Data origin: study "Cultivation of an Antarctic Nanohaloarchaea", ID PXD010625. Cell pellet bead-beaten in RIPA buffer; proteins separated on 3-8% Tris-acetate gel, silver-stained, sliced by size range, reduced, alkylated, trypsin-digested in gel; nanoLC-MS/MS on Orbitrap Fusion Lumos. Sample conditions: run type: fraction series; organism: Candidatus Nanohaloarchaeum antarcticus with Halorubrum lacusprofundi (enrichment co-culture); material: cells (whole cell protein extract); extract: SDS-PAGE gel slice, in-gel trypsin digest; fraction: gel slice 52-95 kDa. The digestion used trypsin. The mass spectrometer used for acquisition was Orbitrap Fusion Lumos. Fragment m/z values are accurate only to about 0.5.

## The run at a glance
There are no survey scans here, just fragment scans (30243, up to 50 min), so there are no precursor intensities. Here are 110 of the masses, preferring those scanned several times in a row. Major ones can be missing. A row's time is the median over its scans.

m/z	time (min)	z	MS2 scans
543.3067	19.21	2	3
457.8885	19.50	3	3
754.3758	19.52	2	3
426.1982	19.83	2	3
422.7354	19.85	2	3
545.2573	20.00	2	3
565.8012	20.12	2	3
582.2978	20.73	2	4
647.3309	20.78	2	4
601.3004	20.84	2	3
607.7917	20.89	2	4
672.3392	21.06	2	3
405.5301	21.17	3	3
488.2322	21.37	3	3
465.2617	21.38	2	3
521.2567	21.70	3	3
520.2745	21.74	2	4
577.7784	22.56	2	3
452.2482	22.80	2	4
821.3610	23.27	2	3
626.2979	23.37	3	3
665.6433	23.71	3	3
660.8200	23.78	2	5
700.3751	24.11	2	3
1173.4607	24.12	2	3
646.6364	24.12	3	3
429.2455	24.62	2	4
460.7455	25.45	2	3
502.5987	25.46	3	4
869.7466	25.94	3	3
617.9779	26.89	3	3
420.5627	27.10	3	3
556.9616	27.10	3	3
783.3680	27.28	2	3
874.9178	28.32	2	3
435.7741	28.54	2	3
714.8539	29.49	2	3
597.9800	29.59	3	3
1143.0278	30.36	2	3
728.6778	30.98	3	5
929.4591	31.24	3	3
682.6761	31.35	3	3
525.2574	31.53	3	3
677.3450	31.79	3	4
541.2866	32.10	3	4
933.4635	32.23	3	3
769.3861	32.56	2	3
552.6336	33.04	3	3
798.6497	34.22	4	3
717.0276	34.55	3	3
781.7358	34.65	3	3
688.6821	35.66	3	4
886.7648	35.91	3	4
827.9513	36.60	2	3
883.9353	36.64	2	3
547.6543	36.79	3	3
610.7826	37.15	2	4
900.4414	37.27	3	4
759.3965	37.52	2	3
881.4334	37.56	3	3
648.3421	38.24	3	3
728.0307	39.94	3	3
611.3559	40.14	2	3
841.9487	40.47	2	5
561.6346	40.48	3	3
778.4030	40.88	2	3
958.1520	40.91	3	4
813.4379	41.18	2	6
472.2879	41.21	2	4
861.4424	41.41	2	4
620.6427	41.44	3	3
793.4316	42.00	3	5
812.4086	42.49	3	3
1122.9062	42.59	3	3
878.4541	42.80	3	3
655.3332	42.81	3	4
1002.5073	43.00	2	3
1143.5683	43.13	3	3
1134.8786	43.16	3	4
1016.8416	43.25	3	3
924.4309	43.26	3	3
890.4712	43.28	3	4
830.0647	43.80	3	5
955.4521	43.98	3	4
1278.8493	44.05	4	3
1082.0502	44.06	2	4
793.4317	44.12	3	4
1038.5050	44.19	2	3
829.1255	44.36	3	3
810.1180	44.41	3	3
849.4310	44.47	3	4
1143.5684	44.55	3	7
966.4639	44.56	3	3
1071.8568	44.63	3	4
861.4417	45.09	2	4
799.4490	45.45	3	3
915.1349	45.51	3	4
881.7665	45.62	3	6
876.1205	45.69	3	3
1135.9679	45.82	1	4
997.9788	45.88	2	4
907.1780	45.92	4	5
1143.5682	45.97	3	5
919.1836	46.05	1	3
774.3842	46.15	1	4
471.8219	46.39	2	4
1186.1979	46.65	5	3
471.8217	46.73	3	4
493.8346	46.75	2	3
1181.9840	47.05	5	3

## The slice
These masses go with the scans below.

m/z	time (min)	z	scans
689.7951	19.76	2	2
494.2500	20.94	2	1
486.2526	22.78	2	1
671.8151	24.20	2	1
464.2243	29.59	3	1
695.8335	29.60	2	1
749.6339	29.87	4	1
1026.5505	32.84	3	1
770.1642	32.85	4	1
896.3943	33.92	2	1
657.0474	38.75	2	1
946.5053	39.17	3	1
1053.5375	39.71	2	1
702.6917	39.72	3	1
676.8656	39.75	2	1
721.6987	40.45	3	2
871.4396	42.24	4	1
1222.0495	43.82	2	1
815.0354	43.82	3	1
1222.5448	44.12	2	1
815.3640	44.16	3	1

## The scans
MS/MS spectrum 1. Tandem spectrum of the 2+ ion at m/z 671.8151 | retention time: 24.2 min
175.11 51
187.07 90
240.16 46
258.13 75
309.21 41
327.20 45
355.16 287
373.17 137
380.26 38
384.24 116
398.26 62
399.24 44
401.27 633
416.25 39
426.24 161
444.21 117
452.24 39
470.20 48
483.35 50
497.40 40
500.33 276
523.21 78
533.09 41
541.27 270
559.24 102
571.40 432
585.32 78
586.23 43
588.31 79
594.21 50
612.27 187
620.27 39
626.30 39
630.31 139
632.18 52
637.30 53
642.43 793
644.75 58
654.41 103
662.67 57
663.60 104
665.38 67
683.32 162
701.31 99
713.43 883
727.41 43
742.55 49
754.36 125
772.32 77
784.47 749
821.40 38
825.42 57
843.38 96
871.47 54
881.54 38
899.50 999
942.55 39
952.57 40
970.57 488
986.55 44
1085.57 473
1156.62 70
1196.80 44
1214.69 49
Peptide matches:
1. EGADADAAAAVPER, probability 0.99
Peak annotations:
y9 899.50
y7 713.43
y6 642.43
y8 784.47
y3 401.27
y10 970.57
y11 1085.57
y5 571.40
b4-H2O 355.16
y4 500.33
b6-H2O 541.27
b7-H2O 612.27
b8-H2O 683.32
b5-H2O 426.24
b7 630.31
b4 373.17
b9-H2O 754.36
b5 444.21
y3-NH3 384.24
b6 559.24
b8 701.31
b10 843.38
b2 187.07
b9 772.32
b3 258.13
y12 1156.62
b10-H2O 825.42
y1 175.11
y4-NH3 483.35
b3-H2O 240.16
y10-H2O 952.57
a5 416.25
b11 942.55
y9-H2O 881.54

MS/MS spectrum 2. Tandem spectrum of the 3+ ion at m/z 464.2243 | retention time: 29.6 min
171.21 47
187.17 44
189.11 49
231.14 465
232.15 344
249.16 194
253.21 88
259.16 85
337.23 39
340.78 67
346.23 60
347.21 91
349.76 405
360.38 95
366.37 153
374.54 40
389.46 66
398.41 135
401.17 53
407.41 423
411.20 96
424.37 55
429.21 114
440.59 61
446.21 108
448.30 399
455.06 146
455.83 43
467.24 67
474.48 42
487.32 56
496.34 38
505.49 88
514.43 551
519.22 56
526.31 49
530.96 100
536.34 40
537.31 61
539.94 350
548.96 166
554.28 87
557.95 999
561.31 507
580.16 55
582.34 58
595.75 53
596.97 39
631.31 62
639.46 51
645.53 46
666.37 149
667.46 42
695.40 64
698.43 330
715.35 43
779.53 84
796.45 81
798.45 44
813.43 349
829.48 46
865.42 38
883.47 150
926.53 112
Peptide matches:
1. EFSTLDHLTDGR, probability 0.99
Peak annotations:
y10(2+) 557.95
y9(2+) 514.43
y5 561.31
y7(2+) 407.41
y6(2+) 349.76
y4 448.30
y7 813.43
y2 232.15
y6 698.43
a2 249.16
y10-H2O(2+) 548.96
y7-H2O(2+) 398.41
y8 926.53
y3 347.21
y9-H2O(2+) 505.49
b2-H2O 259.16
y7-NH3 796.45
y11(2+) 631.31
b3-H2O 346.23

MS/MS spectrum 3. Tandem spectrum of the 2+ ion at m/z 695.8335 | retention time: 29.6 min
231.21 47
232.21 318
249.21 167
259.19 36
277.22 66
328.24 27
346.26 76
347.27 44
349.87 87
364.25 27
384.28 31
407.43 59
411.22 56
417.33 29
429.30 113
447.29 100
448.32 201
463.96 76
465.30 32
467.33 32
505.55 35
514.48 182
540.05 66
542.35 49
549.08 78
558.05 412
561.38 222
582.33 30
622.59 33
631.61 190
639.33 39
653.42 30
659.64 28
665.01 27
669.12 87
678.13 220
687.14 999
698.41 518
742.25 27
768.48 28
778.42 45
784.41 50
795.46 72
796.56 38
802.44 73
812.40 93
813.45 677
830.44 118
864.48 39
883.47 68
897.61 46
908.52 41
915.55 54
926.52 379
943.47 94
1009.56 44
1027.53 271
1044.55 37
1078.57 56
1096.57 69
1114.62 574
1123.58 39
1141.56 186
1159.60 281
The same neutral mass as scan 2, in a different charge state and at about the same time. Shared peaks include that scan's y5, y6, y6(2+), y7, y8, y9(2+), y10(2+) and y11(2+).
Peptide matches:
1. EFSTLDHLTDGR, probability 0.99
Peak annotations:
parent-H2O(2+) 687.14
y7 813.45
y10 1114.62
y6 698.41
y10(2+) 558.05
y8 926.52
y2 232.21
b10 1159.60
y9 1027.53
y5 561.38
y4 448.32
y11(2+) 631.61
b10-H2O 1141.56
y9(2+) 514.48
a2 249.21
b7 830.44
b4-H2O 447.29
b8 943.47
b7-H2O 812.40
y6(2+) 349.87
b3-H2O 346.26
a7 802.44
y7-H2O 795.46
y10-H2O 1096.57
b2 277.22
a8 915.55
y9-H2O 1009.56
y8-H2O 908.52
y7-H2O iso1 796.56
b9 1044.55
b2-H2O 259.19
b4 465.30
b3 364.25

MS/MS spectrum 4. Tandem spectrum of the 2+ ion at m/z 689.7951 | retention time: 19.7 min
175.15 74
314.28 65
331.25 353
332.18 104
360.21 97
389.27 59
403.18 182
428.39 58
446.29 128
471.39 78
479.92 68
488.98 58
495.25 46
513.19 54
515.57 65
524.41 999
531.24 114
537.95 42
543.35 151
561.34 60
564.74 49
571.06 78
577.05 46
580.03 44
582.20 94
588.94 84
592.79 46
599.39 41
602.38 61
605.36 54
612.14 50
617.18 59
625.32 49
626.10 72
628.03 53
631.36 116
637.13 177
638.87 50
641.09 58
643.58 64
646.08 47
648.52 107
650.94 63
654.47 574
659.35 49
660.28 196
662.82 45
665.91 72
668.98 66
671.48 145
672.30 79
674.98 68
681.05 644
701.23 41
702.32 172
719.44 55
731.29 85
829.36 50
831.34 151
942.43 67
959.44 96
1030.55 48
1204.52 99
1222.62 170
Peptide matches:
1. [+42.0106]-SSDAQEASDDRR, probability 0.99
Peak annotations:
y9(2+) 524.41
parent-H2O(2+) 681.05
y2 331.25
b6 660.28
b4 403.18
y6-NH3 702.32
y7-NH3 831.34
y4-H2O 543.35
y3 446.29
y5-NH3 631.36
b5 531.24
y5 648.52
b3 332.18
b11 1204.52
y6(2+) 360.21
y8-NH3 959.44
y10(2+) 582.20
b7 731.29
y1 175.15
y4 561.34
y6 719.44
b5-H2O 513.19
y11(2+) 625.32

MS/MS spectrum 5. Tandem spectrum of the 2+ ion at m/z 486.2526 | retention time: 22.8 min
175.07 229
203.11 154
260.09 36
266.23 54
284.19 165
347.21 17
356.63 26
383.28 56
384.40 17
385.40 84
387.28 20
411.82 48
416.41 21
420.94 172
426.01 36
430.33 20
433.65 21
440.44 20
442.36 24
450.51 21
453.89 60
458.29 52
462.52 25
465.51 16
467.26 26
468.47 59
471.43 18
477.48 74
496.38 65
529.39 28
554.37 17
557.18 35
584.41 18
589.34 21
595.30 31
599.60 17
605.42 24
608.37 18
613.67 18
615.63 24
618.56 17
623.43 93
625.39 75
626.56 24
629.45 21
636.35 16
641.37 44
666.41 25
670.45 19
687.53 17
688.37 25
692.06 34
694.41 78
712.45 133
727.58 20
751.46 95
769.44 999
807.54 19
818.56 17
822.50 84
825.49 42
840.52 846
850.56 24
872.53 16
Peptide matches:
1. MAGSELVHK, probability 0.99
Peak annotations:
y7 769.44
y8 840.52
a2 175.07
y8(2+) 420.94
y2 284.19
b2 203.11
y6 712.45
y7-H2O 751.46
y8-H2O 822.50
y7(2+) 385.40
y6-H2O 694.41
y5 625.39
y4 496.38
y3 383.28
y2-H2O 266.23
b5-H2O 458.29
b8 825.49
b3 260.09
b7 688.37
y5 iso1 626.56
b6 589.34
y3 iso1 384.40
b4 347.21

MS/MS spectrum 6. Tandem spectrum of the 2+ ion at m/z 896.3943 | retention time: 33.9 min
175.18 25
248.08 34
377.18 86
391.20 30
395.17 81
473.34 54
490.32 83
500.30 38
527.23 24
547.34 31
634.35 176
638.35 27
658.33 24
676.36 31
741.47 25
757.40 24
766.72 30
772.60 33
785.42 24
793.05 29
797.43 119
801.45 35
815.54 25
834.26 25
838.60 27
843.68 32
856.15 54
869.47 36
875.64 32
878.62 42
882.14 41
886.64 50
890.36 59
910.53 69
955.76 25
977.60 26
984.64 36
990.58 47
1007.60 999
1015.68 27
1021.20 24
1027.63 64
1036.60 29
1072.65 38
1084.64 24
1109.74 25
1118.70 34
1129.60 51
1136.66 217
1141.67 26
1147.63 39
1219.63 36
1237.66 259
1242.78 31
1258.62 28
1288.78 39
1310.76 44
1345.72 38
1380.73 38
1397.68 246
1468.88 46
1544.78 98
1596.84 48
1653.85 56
Peptide matches:
1. C[+57.0215]SFC[+57.0215]TEPLYGSPAFR, probability 0.99
Peak annotations:
y9 1007.60
y11 1237.66
y12 1397.68
y10 1136.66
y6 634.35
y7 797.43
y13 1544.78
b3-H2O 377.18
y4 490.32
b3 395.17
y8 910.53
y4-NH3 473.34
y9-NH3 990.58
y12-NH3 1380.73
y11-H2O 1219.63
b2 248.08
y10-H2O 1118.70
b5-H2O 638.35
y1 175.18
a6 757.40
a4 527.23
b6 785.42

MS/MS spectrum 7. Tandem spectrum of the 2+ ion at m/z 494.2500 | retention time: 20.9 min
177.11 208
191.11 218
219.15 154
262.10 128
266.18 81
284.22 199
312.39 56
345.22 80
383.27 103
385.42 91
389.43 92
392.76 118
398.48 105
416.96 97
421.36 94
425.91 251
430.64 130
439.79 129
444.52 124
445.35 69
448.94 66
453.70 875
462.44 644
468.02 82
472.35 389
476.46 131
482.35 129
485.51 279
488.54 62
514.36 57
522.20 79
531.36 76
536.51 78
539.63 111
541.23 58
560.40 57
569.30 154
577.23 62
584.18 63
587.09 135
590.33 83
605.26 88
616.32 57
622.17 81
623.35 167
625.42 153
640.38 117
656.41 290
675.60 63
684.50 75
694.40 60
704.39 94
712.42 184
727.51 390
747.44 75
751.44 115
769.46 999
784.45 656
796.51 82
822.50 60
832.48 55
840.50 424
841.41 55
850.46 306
Compared with scan 5, this peptide measures about 15.99 Da heavier. Recurring here: that scan's y2, y3, y5, y6, y7, y7(2+) and y8. Moved by the same mass: that scan's b2 to 219.15, b6 to 605.26, b7 to 704.39, b8 to 841.41.
Peptide matches:
1. M[+15.9949]AGSELVHK, probability 0.99
Peak annotations:
y7 769.46
y8 840.50
parent-H2O(2+) 485.51
a2 191.11
y2 284.22
y6 712.42
b2 219.15
y5 625.42
y7-H2O 751.44
y3 383.27
b7 704.39
y7(2+) 385.42
b6 605.26
y2-H2O 266.18
b4-H2O 345.22
a6 577.23
y6-H2O 694.40
y8-H2O 822.50
b8 841.41

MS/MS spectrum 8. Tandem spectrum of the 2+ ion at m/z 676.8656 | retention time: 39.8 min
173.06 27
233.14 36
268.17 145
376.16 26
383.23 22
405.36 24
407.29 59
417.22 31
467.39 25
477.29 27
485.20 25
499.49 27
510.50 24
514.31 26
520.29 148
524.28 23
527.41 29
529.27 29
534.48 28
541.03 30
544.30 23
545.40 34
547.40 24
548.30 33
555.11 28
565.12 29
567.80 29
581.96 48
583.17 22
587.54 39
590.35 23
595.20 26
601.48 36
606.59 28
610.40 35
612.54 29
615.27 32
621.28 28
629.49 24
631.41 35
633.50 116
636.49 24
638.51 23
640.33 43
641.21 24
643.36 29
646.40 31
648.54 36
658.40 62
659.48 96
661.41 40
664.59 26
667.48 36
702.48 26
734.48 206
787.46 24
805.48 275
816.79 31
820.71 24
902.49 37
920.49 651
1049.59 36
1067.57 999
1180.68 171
Peptide matches:
1. ATIFDATLLMTR, probability 0.99
Peak annotations:
y9 1067.57
y8 920.49
y7 805.48
y6 734.48
y10 1180.68
y4 520.29
b3-H2O 268.17
y5 633.50
y3 407.29
y8-H2O 902.49
b5 548.30
b2 173.06
a4 405.36
y7-H2O 787.46

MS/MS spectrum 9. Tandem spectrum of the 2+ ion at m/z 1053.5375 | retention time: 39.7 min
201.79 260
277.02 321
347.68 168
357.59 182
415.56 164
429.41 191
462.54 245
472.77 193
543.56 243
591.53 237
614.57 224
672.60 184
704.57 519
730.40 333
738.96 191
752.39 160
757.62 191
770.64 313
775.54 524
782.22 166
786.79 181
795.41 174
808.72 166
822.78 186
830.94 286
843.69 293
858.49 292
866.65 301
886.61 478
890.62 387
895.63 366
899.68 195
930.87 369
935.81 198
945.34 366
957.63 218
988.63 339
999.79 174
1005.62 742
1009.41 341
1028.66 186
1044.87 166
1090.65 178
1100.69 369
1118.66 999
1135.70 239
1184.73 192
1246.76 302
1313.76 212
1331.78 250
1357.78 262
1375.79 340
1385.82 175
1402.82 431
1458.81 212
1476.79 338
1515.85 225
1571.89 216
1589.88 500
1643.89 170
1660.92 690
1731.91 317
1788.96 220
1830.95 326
Peptide matches:
1. FKADELADDIKETLAAGVEA, probability 0.99
Peak annotations:
b10 1118.66
b9 1005.62
b15 1660.92
b7 775.54
b6 704.57
b14 1589.88
y14 1402.82
b8 890.62
b10-H2O 1100.69
b19(2+) 1009.41
b12 1375.79
y10 988.63
b13 1476.79
y18 1830.95
b16 1731.91
b11 1246.76
b16(2+) 866.65
b12-H2O 1357.78
y13 1331.78
b4 462.54
b5 591.53
y15 1515.85
b17 1788.96
b14-H2O 1571.89
y13-H2O 1313.76
b13-H2O 1458.81
b7-H2O 757.62
b13(2+) 738.96
a10 1090.65
y14-NH3 1385.82
b15-NH3 1643.89
parent-H2O(2+) 1044.87

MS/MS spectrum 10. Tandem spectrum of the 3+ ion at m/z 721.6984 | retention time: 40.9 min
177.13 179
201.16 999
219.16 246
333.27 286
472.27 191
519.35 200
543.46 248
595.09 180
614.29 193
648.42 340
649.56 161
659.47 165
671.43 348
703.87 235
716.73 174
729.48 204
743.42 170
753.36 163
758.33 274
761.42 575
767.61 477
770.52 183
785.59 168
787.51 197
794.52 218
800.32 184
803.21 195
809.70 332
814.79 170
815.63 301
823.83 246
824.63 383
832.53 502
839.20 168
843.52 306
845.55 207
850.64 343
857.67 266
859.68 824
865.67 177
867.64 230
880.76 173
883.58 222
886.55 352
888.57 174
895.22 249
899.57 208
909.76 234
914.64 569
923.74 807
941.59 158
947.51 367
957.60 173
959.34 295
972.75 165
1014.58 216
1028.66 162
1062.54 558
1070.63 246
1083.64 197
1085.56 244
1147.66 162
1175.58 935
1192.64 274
Relative to scan 9, the neutral mass is about 57.01 Da heavier. Shifted by that mass: that scan's b4 to 519.35, b5 to 648.42, b6 to 761.42, b7 to 832.53, b8 to 947.51.
Peptide matches:
1. [+57.0215]-FKADELADDIKETLAAGVEA, probability 0.50
2. FK[+57.0215]ADELADDIKETLAAGVEA, probability 0.15
Peak annotations (best match):
y2-H2O 201.16
b10 1175.58
b15(2+) 859.68
b17(2+) 923.74
b6 761.42
b17-H2O(2+) 914.64
b9 1062.54
b7 832.53
b13(2+) 767.61
b8 947.51
b15-H2O(2+) 850.64
b5 648.42
b2 333.27
y15(2+) or b13-H2O(2+) 758.33
b16(2+) 895.22
y2 219.16
b14(2+) 823.83
b4 519.35
y11-H2O 1083.64
a1 177.13
y17(2+) 880.76
b6-H2O 743.42
b19-H2O(2+) 1028.66
b5 iso1 649.56

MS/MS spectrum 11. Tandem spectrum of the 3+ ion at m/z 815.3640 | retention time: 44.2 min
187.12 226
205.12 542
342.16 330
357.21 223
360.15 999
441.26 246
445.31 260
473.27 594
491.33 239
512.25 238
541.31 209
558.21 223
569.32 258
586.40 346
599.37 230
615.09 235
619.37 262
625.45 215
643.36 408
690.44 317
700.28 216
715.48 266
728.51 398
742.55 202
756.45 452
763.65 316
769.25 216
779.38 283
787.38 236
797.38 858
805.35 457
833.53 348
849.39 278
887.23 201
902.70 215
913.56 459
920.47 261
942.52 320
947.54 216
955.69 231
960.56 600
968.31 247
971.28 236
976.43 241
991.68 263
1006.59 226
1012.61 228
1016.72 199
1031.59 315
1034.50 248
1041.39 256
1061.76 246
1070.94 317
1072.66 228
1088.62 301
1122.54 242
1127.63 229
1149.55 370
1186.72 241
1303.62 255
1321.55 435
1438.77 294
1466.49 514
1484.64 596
Peptide matches:
1. VVYEQADDNDN[+0.9840]GYPFDLLGLGE, probability 0.90
Peak annotations:
y9 960.56
b13 1484.64
b4-H2O 473.27
y2 205.12
b16-H2O(2+) 913.56
b7 805.35
b12 1321.55
b10 1149.55
y9-H2O 942.52
b6 690.44
b5 619.37
b8 920.47
b9 1034.50
b4 491.33
b7-H2O 787.38
y2-H2O 187.12
y4-H2O 357.21

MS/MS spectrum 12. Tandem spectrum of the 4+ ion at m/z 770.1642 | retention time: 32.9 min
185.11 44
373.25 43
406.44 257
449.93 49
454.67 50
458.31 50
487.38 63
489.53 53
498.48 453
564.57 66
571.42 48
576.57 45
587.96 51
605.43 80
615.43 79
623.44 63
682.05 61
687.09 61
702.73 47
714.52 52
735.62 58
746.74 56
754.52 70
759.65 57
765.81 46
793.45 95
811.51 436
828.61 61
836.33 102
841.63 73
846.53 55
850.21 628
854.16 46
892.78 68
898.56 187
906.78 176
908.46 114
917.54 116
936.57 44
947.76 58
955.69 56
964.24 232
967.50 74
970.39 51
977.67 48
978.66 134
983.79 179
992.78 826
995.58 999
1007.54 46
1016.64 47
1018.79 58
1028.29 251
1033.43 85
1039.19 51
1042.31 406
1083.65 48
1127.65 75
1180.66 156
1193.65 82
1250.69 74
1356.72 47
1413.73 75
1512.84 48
Peptide matches:
1. KTLDLYANVRPTYYLDGVPSPVKNPEK, probability 0.99
Peak annotations:
y9 995.58
b17(2+) 992.78
b14(2+) 850.21
y9(2+) 498.48
y7 811.51
b18(2+) 1042.31
y7(2+) 406.44
b16(2+) 964.24
y8 898.56
b15(2+) 906.78
y9-NH3 978.66
y7-H2O 793.45
b18-H2O(2+) or b18-NH3(2+) 1033.43
y5 615.43
y4 487.38
b12(2+) 687.09
b9 1018.79
y6 714.52
b10(2+) 587.96
b4 458.31
y8(2+) 449.93
b5 571.42
y9-H2O 977.67
parent-H2O(4+) 765.81
y11(2+) 576.57
y3 373.25

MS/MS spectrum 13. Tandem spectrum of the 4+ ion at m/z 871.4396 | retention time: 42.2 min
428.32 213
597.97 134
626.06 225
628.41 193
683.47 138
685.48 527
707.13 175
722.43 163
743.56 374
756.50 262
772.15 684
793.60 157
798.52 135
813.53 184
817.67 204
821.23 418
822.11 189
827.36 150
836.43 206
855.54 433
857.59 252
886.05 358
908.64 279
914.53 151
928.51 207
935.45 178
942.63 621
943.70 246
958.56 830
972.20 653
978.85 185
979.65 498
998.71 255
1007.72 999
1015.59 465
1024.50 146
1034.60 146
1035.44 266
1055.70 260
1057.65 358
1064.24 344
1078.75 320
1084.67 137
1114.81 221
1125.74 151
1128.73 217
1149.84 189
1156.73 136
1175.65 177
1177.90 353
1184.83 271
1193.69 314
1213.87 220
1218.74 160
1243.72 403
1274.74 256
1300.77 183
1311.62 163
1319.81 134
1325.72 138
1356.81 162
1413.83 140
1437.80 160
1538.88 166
Peptide matches: unknown

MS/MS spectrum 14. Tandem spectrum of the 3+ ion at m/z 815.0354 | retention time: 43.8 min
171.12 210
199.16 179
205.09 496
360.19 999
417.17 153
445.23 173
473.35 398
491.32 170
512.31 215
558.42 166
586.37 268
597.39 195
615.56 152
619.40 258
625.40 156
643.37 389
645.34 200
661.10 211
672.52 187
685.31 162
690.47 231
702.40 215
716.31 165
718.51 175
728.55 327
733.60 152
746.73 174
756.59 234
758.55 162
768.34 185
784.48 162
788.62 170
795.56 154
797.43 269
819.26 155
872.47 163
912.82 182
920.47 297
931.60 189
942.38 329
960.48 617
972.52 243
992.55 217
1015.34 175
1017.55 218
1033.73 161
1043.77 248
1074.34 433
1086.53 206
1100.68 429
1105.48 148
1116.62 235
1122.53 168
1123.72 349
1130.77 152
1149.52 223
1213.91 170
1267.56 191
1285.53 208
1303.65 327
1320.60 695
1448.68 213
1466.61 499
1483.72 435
Relative to scan 11, this peptide measures about 0.99 Da lighter. The peaks in common include scan 11's b4, b5, b6, b8, b10, y2 and y9.
Peptide matches:
1. VVYEQADDNDNGYPFDLLGLGE, probability 0.90
Peak annotations:
b12 1320.60
y9 960.48
y2 205.09
b13 1483.72
b4-H2O 473.35
y10 1123.72
b8 920.47
b5 619.40
b6 690.47
b10 1149.52
b9-NH3 1017.55
b12(2+) 661.10
a2 171.12
b2 199.16
b4 491.32
y7 716.31
b13-H2O(2+) 733.60

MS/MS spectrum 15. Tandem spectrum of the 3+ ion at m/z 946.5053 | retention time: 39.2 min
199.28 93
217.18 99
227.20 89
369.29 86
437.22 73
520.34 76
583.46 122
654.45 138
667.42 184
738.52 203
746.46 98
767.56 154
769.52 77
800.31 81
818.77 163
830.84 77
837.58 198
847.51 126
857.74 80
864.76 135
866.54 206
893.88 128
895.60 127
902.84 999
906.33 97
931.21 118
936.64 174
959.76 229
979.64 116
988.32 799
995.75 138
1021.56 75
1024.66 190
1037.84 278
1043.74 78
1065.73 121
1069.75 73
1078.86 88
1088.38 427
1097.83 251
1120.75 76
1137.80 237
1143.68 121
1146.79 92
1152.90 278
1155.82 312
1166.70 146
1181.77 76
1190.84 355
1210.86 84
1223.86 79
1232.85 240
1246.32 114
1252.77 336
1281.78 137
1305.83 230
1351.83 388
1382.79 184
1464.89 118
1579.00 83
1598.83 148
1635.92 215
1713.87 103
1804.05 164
Peptide matches: unidentified

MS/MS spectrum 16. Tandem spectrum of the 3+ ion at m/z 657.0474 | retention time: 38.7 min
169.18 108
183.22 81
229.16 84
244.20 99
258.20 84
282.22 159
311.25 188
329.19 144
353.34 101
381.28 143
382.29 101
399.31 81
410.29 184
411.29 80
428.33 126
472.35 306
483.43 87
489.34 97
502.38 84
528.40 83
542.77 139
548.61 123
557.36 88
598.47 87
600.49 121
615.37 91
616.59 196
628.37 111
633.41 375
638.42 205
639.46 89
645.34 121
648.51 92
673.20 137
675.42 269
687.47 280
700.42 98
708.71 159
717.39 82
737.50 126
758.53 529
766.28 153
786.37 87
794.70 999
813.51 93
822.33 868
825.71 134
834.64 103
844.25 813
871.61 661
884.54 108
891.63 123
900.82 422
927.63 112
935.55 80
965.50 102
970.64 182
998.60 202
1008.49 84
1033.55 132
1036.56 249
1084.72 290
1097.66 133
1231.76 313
Peptide matches:
1. APLVGDALFNVIASKPSIR via the M+1 peak, probability 0.99
Peak annotations:
y15(2+) 794.70
y16(2+) 844.25
y8 871.61
y7 758.53
y17(2+) 900.82
y18(3+) 633.41
y11 1231.76
y4 472.35
y10 1084.72
y6 687.47
b10 998.60
y11(2+) 616.59
a5 410.29
y9 970.64
b3 282.22
y13(2+) 708.71
y14(2+) 766.28
b4 381.28
y10(2+) 542.77
y12(2+) 673.20
b11 1097.66
b8 737.50
y5 600.49
b2 169.18
b9 884.54
a4 353.34

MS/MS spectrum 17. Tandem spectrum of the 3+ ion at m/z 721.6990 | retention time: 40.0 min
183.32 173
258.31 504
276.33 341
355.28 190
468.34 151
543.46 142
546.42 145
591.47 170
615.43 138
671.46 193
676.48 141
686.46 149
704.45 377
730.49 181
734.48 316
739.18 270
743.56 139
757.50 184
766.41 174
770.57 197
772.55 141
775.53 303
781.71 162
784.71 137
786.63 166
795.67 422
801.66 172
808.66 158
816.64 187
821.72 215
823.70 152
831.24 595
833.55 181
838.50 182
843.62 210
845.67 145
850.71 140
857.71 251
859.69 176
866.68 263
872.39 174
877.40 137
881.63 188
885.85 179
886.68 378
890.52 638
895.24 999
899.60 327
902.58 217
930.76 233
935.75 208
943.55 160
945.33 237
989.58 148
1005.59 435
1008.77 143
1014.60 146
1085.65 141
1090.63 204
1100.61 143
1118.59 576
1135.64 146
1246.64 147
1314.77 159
Compared with scan 9, this peptide measures about 57.01 Da heavier. Recurring here: scan 9's b6, b7, b8, b9, b10, b11, b13(2+) and b16(2+).
Peptide matches:
1. FKADELADDIKETLAAGVE[+57.0215]A, probability 0.70
Peak annotations:
b17(2+) 895.24
b8 890.52
b15(2+) 831.24
b10 1118.59
b2-H2O 258.31
b9 1005.59
b14(2+) 795.67
b6 704.45
b2 or y2 276.33
y9-H2O 899.60
b7 775.53
b13(2+) 739.18
b16(2+) 866.68
b16-H2O(2+) 857.71
b18-H2O(2+) or y18-H2O(2+) 935.75
b7-H2O 757.50
b5 591.47
b14-H2O(2+) 786.63
b11 1246.64
b10-H2O 1100.61
y19(2+) 1008.77
a6 676.48

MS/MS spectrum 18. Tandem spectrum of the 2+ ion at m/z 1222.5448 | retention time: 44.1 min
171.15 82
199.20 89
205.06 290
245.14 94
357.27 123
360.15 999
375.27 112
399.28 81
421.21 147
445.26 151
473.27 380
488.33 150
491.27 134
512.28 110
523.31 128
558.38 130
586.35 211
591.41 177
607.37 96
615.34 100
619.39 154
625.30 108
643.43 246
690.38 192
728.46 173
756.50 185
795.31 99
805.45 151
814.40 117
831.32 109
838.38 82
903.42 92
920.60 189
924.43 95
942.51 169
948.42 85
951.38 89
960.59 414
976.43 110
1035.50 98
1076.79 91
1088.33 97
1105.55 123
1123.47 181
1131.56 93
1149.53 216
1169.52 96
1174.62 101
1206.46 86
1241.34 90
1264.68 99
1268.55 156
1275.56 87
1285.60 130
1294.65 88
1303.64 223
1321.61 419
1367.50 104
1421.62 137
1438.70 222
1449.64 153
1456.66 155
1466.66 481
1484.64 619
The same neutral mass as scan 11, at another charge and at about the same time. Shared peaks include that scan's b6, b7, b8, b10, b12, b13, y2 and y9.
Peptide matches:
1. VVYEQADDNDN[+0.9840]GYPFDLLGLGE, probability 0.95
2. VVYEQADDN[+0.9840]DNGYPFDLLGLGE, probability 0.05
Peak annotations (best match):
b13 1484.64
b13-H2O 1466.66
b12 1321.61
y9 960.59
b4-H2O 473.27
y2 205.06
b12-H2O 1303.64
b10 1149.53
b6 690.38
b8 920.60
a5 591.41
y9-H2O 942.51
a13 1456.66
b5 619.39
b7 805.45
y5 488.33
b4 491.27
y4-H2O 357.27
y4 375.27
b11 1264.68
b10-H2O 1131.56
b8-NH3 903.42
b2 199.20
a2 171.15

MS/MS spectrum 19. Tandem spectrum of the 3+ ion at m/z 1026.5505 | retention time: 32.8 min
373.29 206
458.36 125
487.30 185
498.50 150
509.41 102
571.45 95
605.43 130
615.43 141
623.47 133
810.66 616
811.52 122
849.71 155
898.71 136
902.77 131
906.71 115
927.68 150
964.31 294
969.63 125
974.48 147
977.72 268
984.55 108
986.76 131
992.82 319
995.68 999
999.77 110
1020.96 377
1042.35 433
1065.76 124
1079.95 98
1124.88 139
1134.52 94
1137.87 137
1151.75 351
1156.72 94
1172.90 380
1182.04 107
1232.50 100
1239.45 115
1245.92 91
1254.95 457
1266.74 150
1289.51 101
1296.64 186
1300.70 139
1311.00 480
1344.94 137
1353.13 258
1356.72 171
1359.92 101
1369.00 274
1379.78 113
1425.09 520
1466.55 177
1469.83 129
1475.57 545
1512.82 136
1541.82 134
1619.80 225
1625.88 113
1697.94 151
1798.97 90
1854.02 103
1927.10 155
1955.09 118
Same neutral mass as scan 12, in a different charge state and at about the same time. Shared peaks include scan 12's b18(2+), y3, y4, y5, y7, y8, y9 and y9(2+).
Peptide matches:
1. KTLDLYANVRPTYYLDGVPSPVKNPEK, probability 0.99
Peak annotations:
y9 995.68
y26(2+) 1475.57
y25(2+) 1425.09
y23(2+) 1311.00
b18(2+) 1042.35
y21(2+) 1172.90
parent-H2O(3+) 1020.96
y11 1151.75
b17(2+) 992.82
b16(2+) 964.31
b24(2+) 1353.13
y3 373.29
b23(2+) 1296.64
y4 487.30
b26(2+) or y26-H2O(2+) 1466.55
b16 1927.10
y9(2+) 498.50
y12 1266.74
y5 615.43
y8 898.71
b24(3+) 902.77
b4 458.36
y7 811.52
b15(2+) 906.71
y13 1379.78
b22(2+) 1232.50
b5 571.45
b10-H2O 1156.72
b20(2+) 1134.52

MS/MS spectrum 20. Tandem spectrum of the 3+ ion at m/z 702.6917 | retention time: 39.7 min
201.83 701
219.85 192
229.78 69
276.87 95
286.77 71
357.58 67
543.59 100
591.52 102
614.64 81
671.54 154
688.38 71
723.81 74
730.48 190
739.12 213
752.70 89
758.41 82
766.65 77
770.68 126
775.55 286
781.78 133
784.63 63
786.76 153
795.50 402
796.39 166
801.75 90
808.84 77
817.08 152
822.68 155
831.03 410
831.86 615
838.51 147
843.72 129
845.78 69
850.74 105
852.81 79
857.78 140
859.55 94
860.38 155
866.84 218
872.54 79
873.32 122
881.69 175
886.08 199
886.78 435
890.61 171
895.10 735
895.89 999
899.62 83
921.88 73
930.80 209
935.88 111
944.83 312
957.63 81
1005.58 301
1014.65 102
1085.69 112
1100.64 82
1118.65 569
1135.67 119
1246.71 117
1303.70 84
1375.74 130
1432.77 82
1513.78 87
Same neutral mass as scan 9, in a different charge state and at about the same time. The peaks in common include scan 9's b7, b8, b9, b10, b11, b12, b13(2+) and b16(2+).
Peptide matches:
1. FKADELADDIKETLAAGVEA, probability 0.99
Peak annotations:
b17(2+) 895.10
b10 1118.65
b15(2+) 831.03
b14(2+) 795.50
b18(2+) 944.83
b9 1005.58
b7 775.55
b16(2+) 866.84
b13(2+) 739.12
b17-H2O(2+) 886.08
b8 890.61
b16-H2O(2+) 857.78
b12 1375.74
b11 1246.71
b10-H2O 1100.64
y15(2+) or b7-NH3 758.41
b8-H2O 872.54
b12(2+) 688.38

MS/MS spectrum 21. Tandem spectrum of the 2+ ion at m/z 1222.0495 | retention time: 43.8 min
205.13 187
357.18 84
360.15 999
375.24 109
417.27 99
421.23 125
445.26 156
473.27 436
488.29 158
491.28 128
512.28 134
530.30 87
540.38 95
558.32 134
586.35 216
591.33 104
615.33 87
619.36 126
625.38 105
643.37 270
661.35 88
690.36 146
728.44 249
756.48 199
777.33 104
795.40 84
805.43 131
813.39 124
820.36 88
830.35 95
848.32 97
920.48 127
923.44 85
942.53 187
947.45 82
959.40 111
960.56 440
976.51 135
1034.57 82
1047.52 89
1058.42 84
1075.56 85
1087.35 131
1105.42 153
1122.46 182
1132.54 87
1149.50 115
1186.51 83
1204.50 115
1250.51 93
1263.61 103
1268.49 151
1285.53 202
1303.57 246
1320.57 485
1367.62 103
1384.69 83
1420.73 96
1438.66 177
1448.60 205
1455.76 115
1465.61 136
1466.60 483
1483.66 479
The same neutral mass as scan 14, at another charge and at about the same time. Shared peaks include scan 14's b5, b6, b8, b10, b12, b13, y2 and y9.
Peptide matches:
1. VVYEQADDNDNGYPFDLLGLGE, probability 0.99
Peak annotations:
b12 1320.57
b13-NH3 1466.60
b13 1483.66
y9 960.56
b4-H2O 473.27
b12-NH3 1303.57
y2 205.13
y9-H2O 942.53
y5 488.29
b6 690.36
b13-H2O 1465.61
b7 805.43
b4 491.28
b8 920.48
b5 619.36
b10 1149.50
y4 375.24
a5 591.33
a7 777.33
b11 1263.61
b10-NH3 1132.54
y4-H2O 357.18
b9 1034.57

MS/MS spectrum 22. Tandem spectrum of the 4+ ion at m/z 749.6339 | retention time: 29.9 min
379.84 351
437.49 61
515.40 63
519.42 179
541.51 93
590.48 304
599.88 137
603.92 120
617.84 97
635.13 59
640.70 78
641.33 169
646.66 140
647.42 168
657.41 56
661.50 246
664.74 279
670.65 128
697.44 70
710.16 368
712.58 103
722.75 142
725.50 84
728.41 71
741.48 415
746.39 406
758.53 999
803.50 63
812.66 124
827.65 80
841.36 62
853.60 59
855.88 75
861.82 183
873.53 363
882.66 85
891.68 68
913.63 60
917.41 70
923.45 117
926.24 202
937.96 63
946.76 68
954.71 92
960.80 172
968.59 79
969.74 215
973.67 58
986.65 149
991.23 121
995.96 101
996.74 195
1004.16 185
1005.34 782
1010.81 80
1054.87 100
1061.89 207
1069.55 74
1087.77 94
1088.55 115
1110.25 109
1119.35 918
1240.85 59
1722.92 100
Peptide matches:
1. KVTGEPLSTHVSRDDVESALDPAASVASR via the M+1 peak, probability 0.99
Peak annotations:
y8 758.53
b21(2+) 1119.35
b19(2+) 1005.34
y8-NH3 741.48
y9 873.53
y8(2+) 379.84
y6 590.48
y7 661.50
b18(2+) 969.74
b20(2+) 1061.89
b17(2+) 926.24
b16(2+) 861.82
y5 519.42
b18-H2O(2+) 960.80
y10 986.65
b19(3+) 670.65
y18(2+) or y27(3+) 923.45
b21-H2O(2+) 1110.25
b17(3+) 617.84
b7 725.50
y24(3+) 827.65
y10-H2O 968.59
b5 515.40
y9(2+) 437.49
b9 913.63
y24(2+) 1240.85

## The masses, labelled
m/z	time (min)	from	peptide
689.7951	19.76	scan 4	[+42.0106]-SSDAQEASDDRR
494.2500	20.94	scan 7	M[+15.9949]AGSELVHK
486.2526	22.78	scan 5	MAGSELVHK
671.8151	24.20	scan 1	EGADADAAAAVPER
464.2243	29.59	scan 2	EFSTLDHLTDGR
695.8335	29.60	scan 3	EFSTLDHLTDGR
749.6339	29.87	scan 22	KVTGEPLSTHVSRDDVESALDPAASVASR via the M+1 peak
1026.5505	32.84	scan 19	KTLDLYANVRPTYYLDGVPSPVKNPEK
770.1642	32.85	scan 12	KTLDLYANVRPTYYLDGVPSPVKNPEK
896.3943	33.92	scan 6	C[+57.0215]SFC[+57.0215]TEPLYGSPAFR
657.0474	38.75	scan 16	APLVGDALFNVIASKPSIR via the M+1 peak
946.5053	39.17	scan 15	no label
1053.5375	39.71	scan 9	FKADELADDIKETLAAGVEA
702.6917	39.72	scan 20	FKADELADDIKETLAAGVEA
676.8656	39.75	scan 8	ATIFDATLLMTR
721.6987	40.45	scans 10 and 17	FKADELADDIKETLAAGVE[+57.0215]A (uncertain)
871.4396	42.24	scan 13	no label
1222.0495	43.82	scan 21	VVYEQADDNDNGYPFDLLGLGE
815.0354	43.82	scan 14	VVYEQADDNDNGYPFDLLGLGE
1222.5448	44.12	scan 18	VVYEQADDNDN[+0.9840]GYPFDLLGLGE (site uncertain)
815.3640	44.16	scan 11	VVYEQADDNDN[+0.9840]GYPFDLLGLGE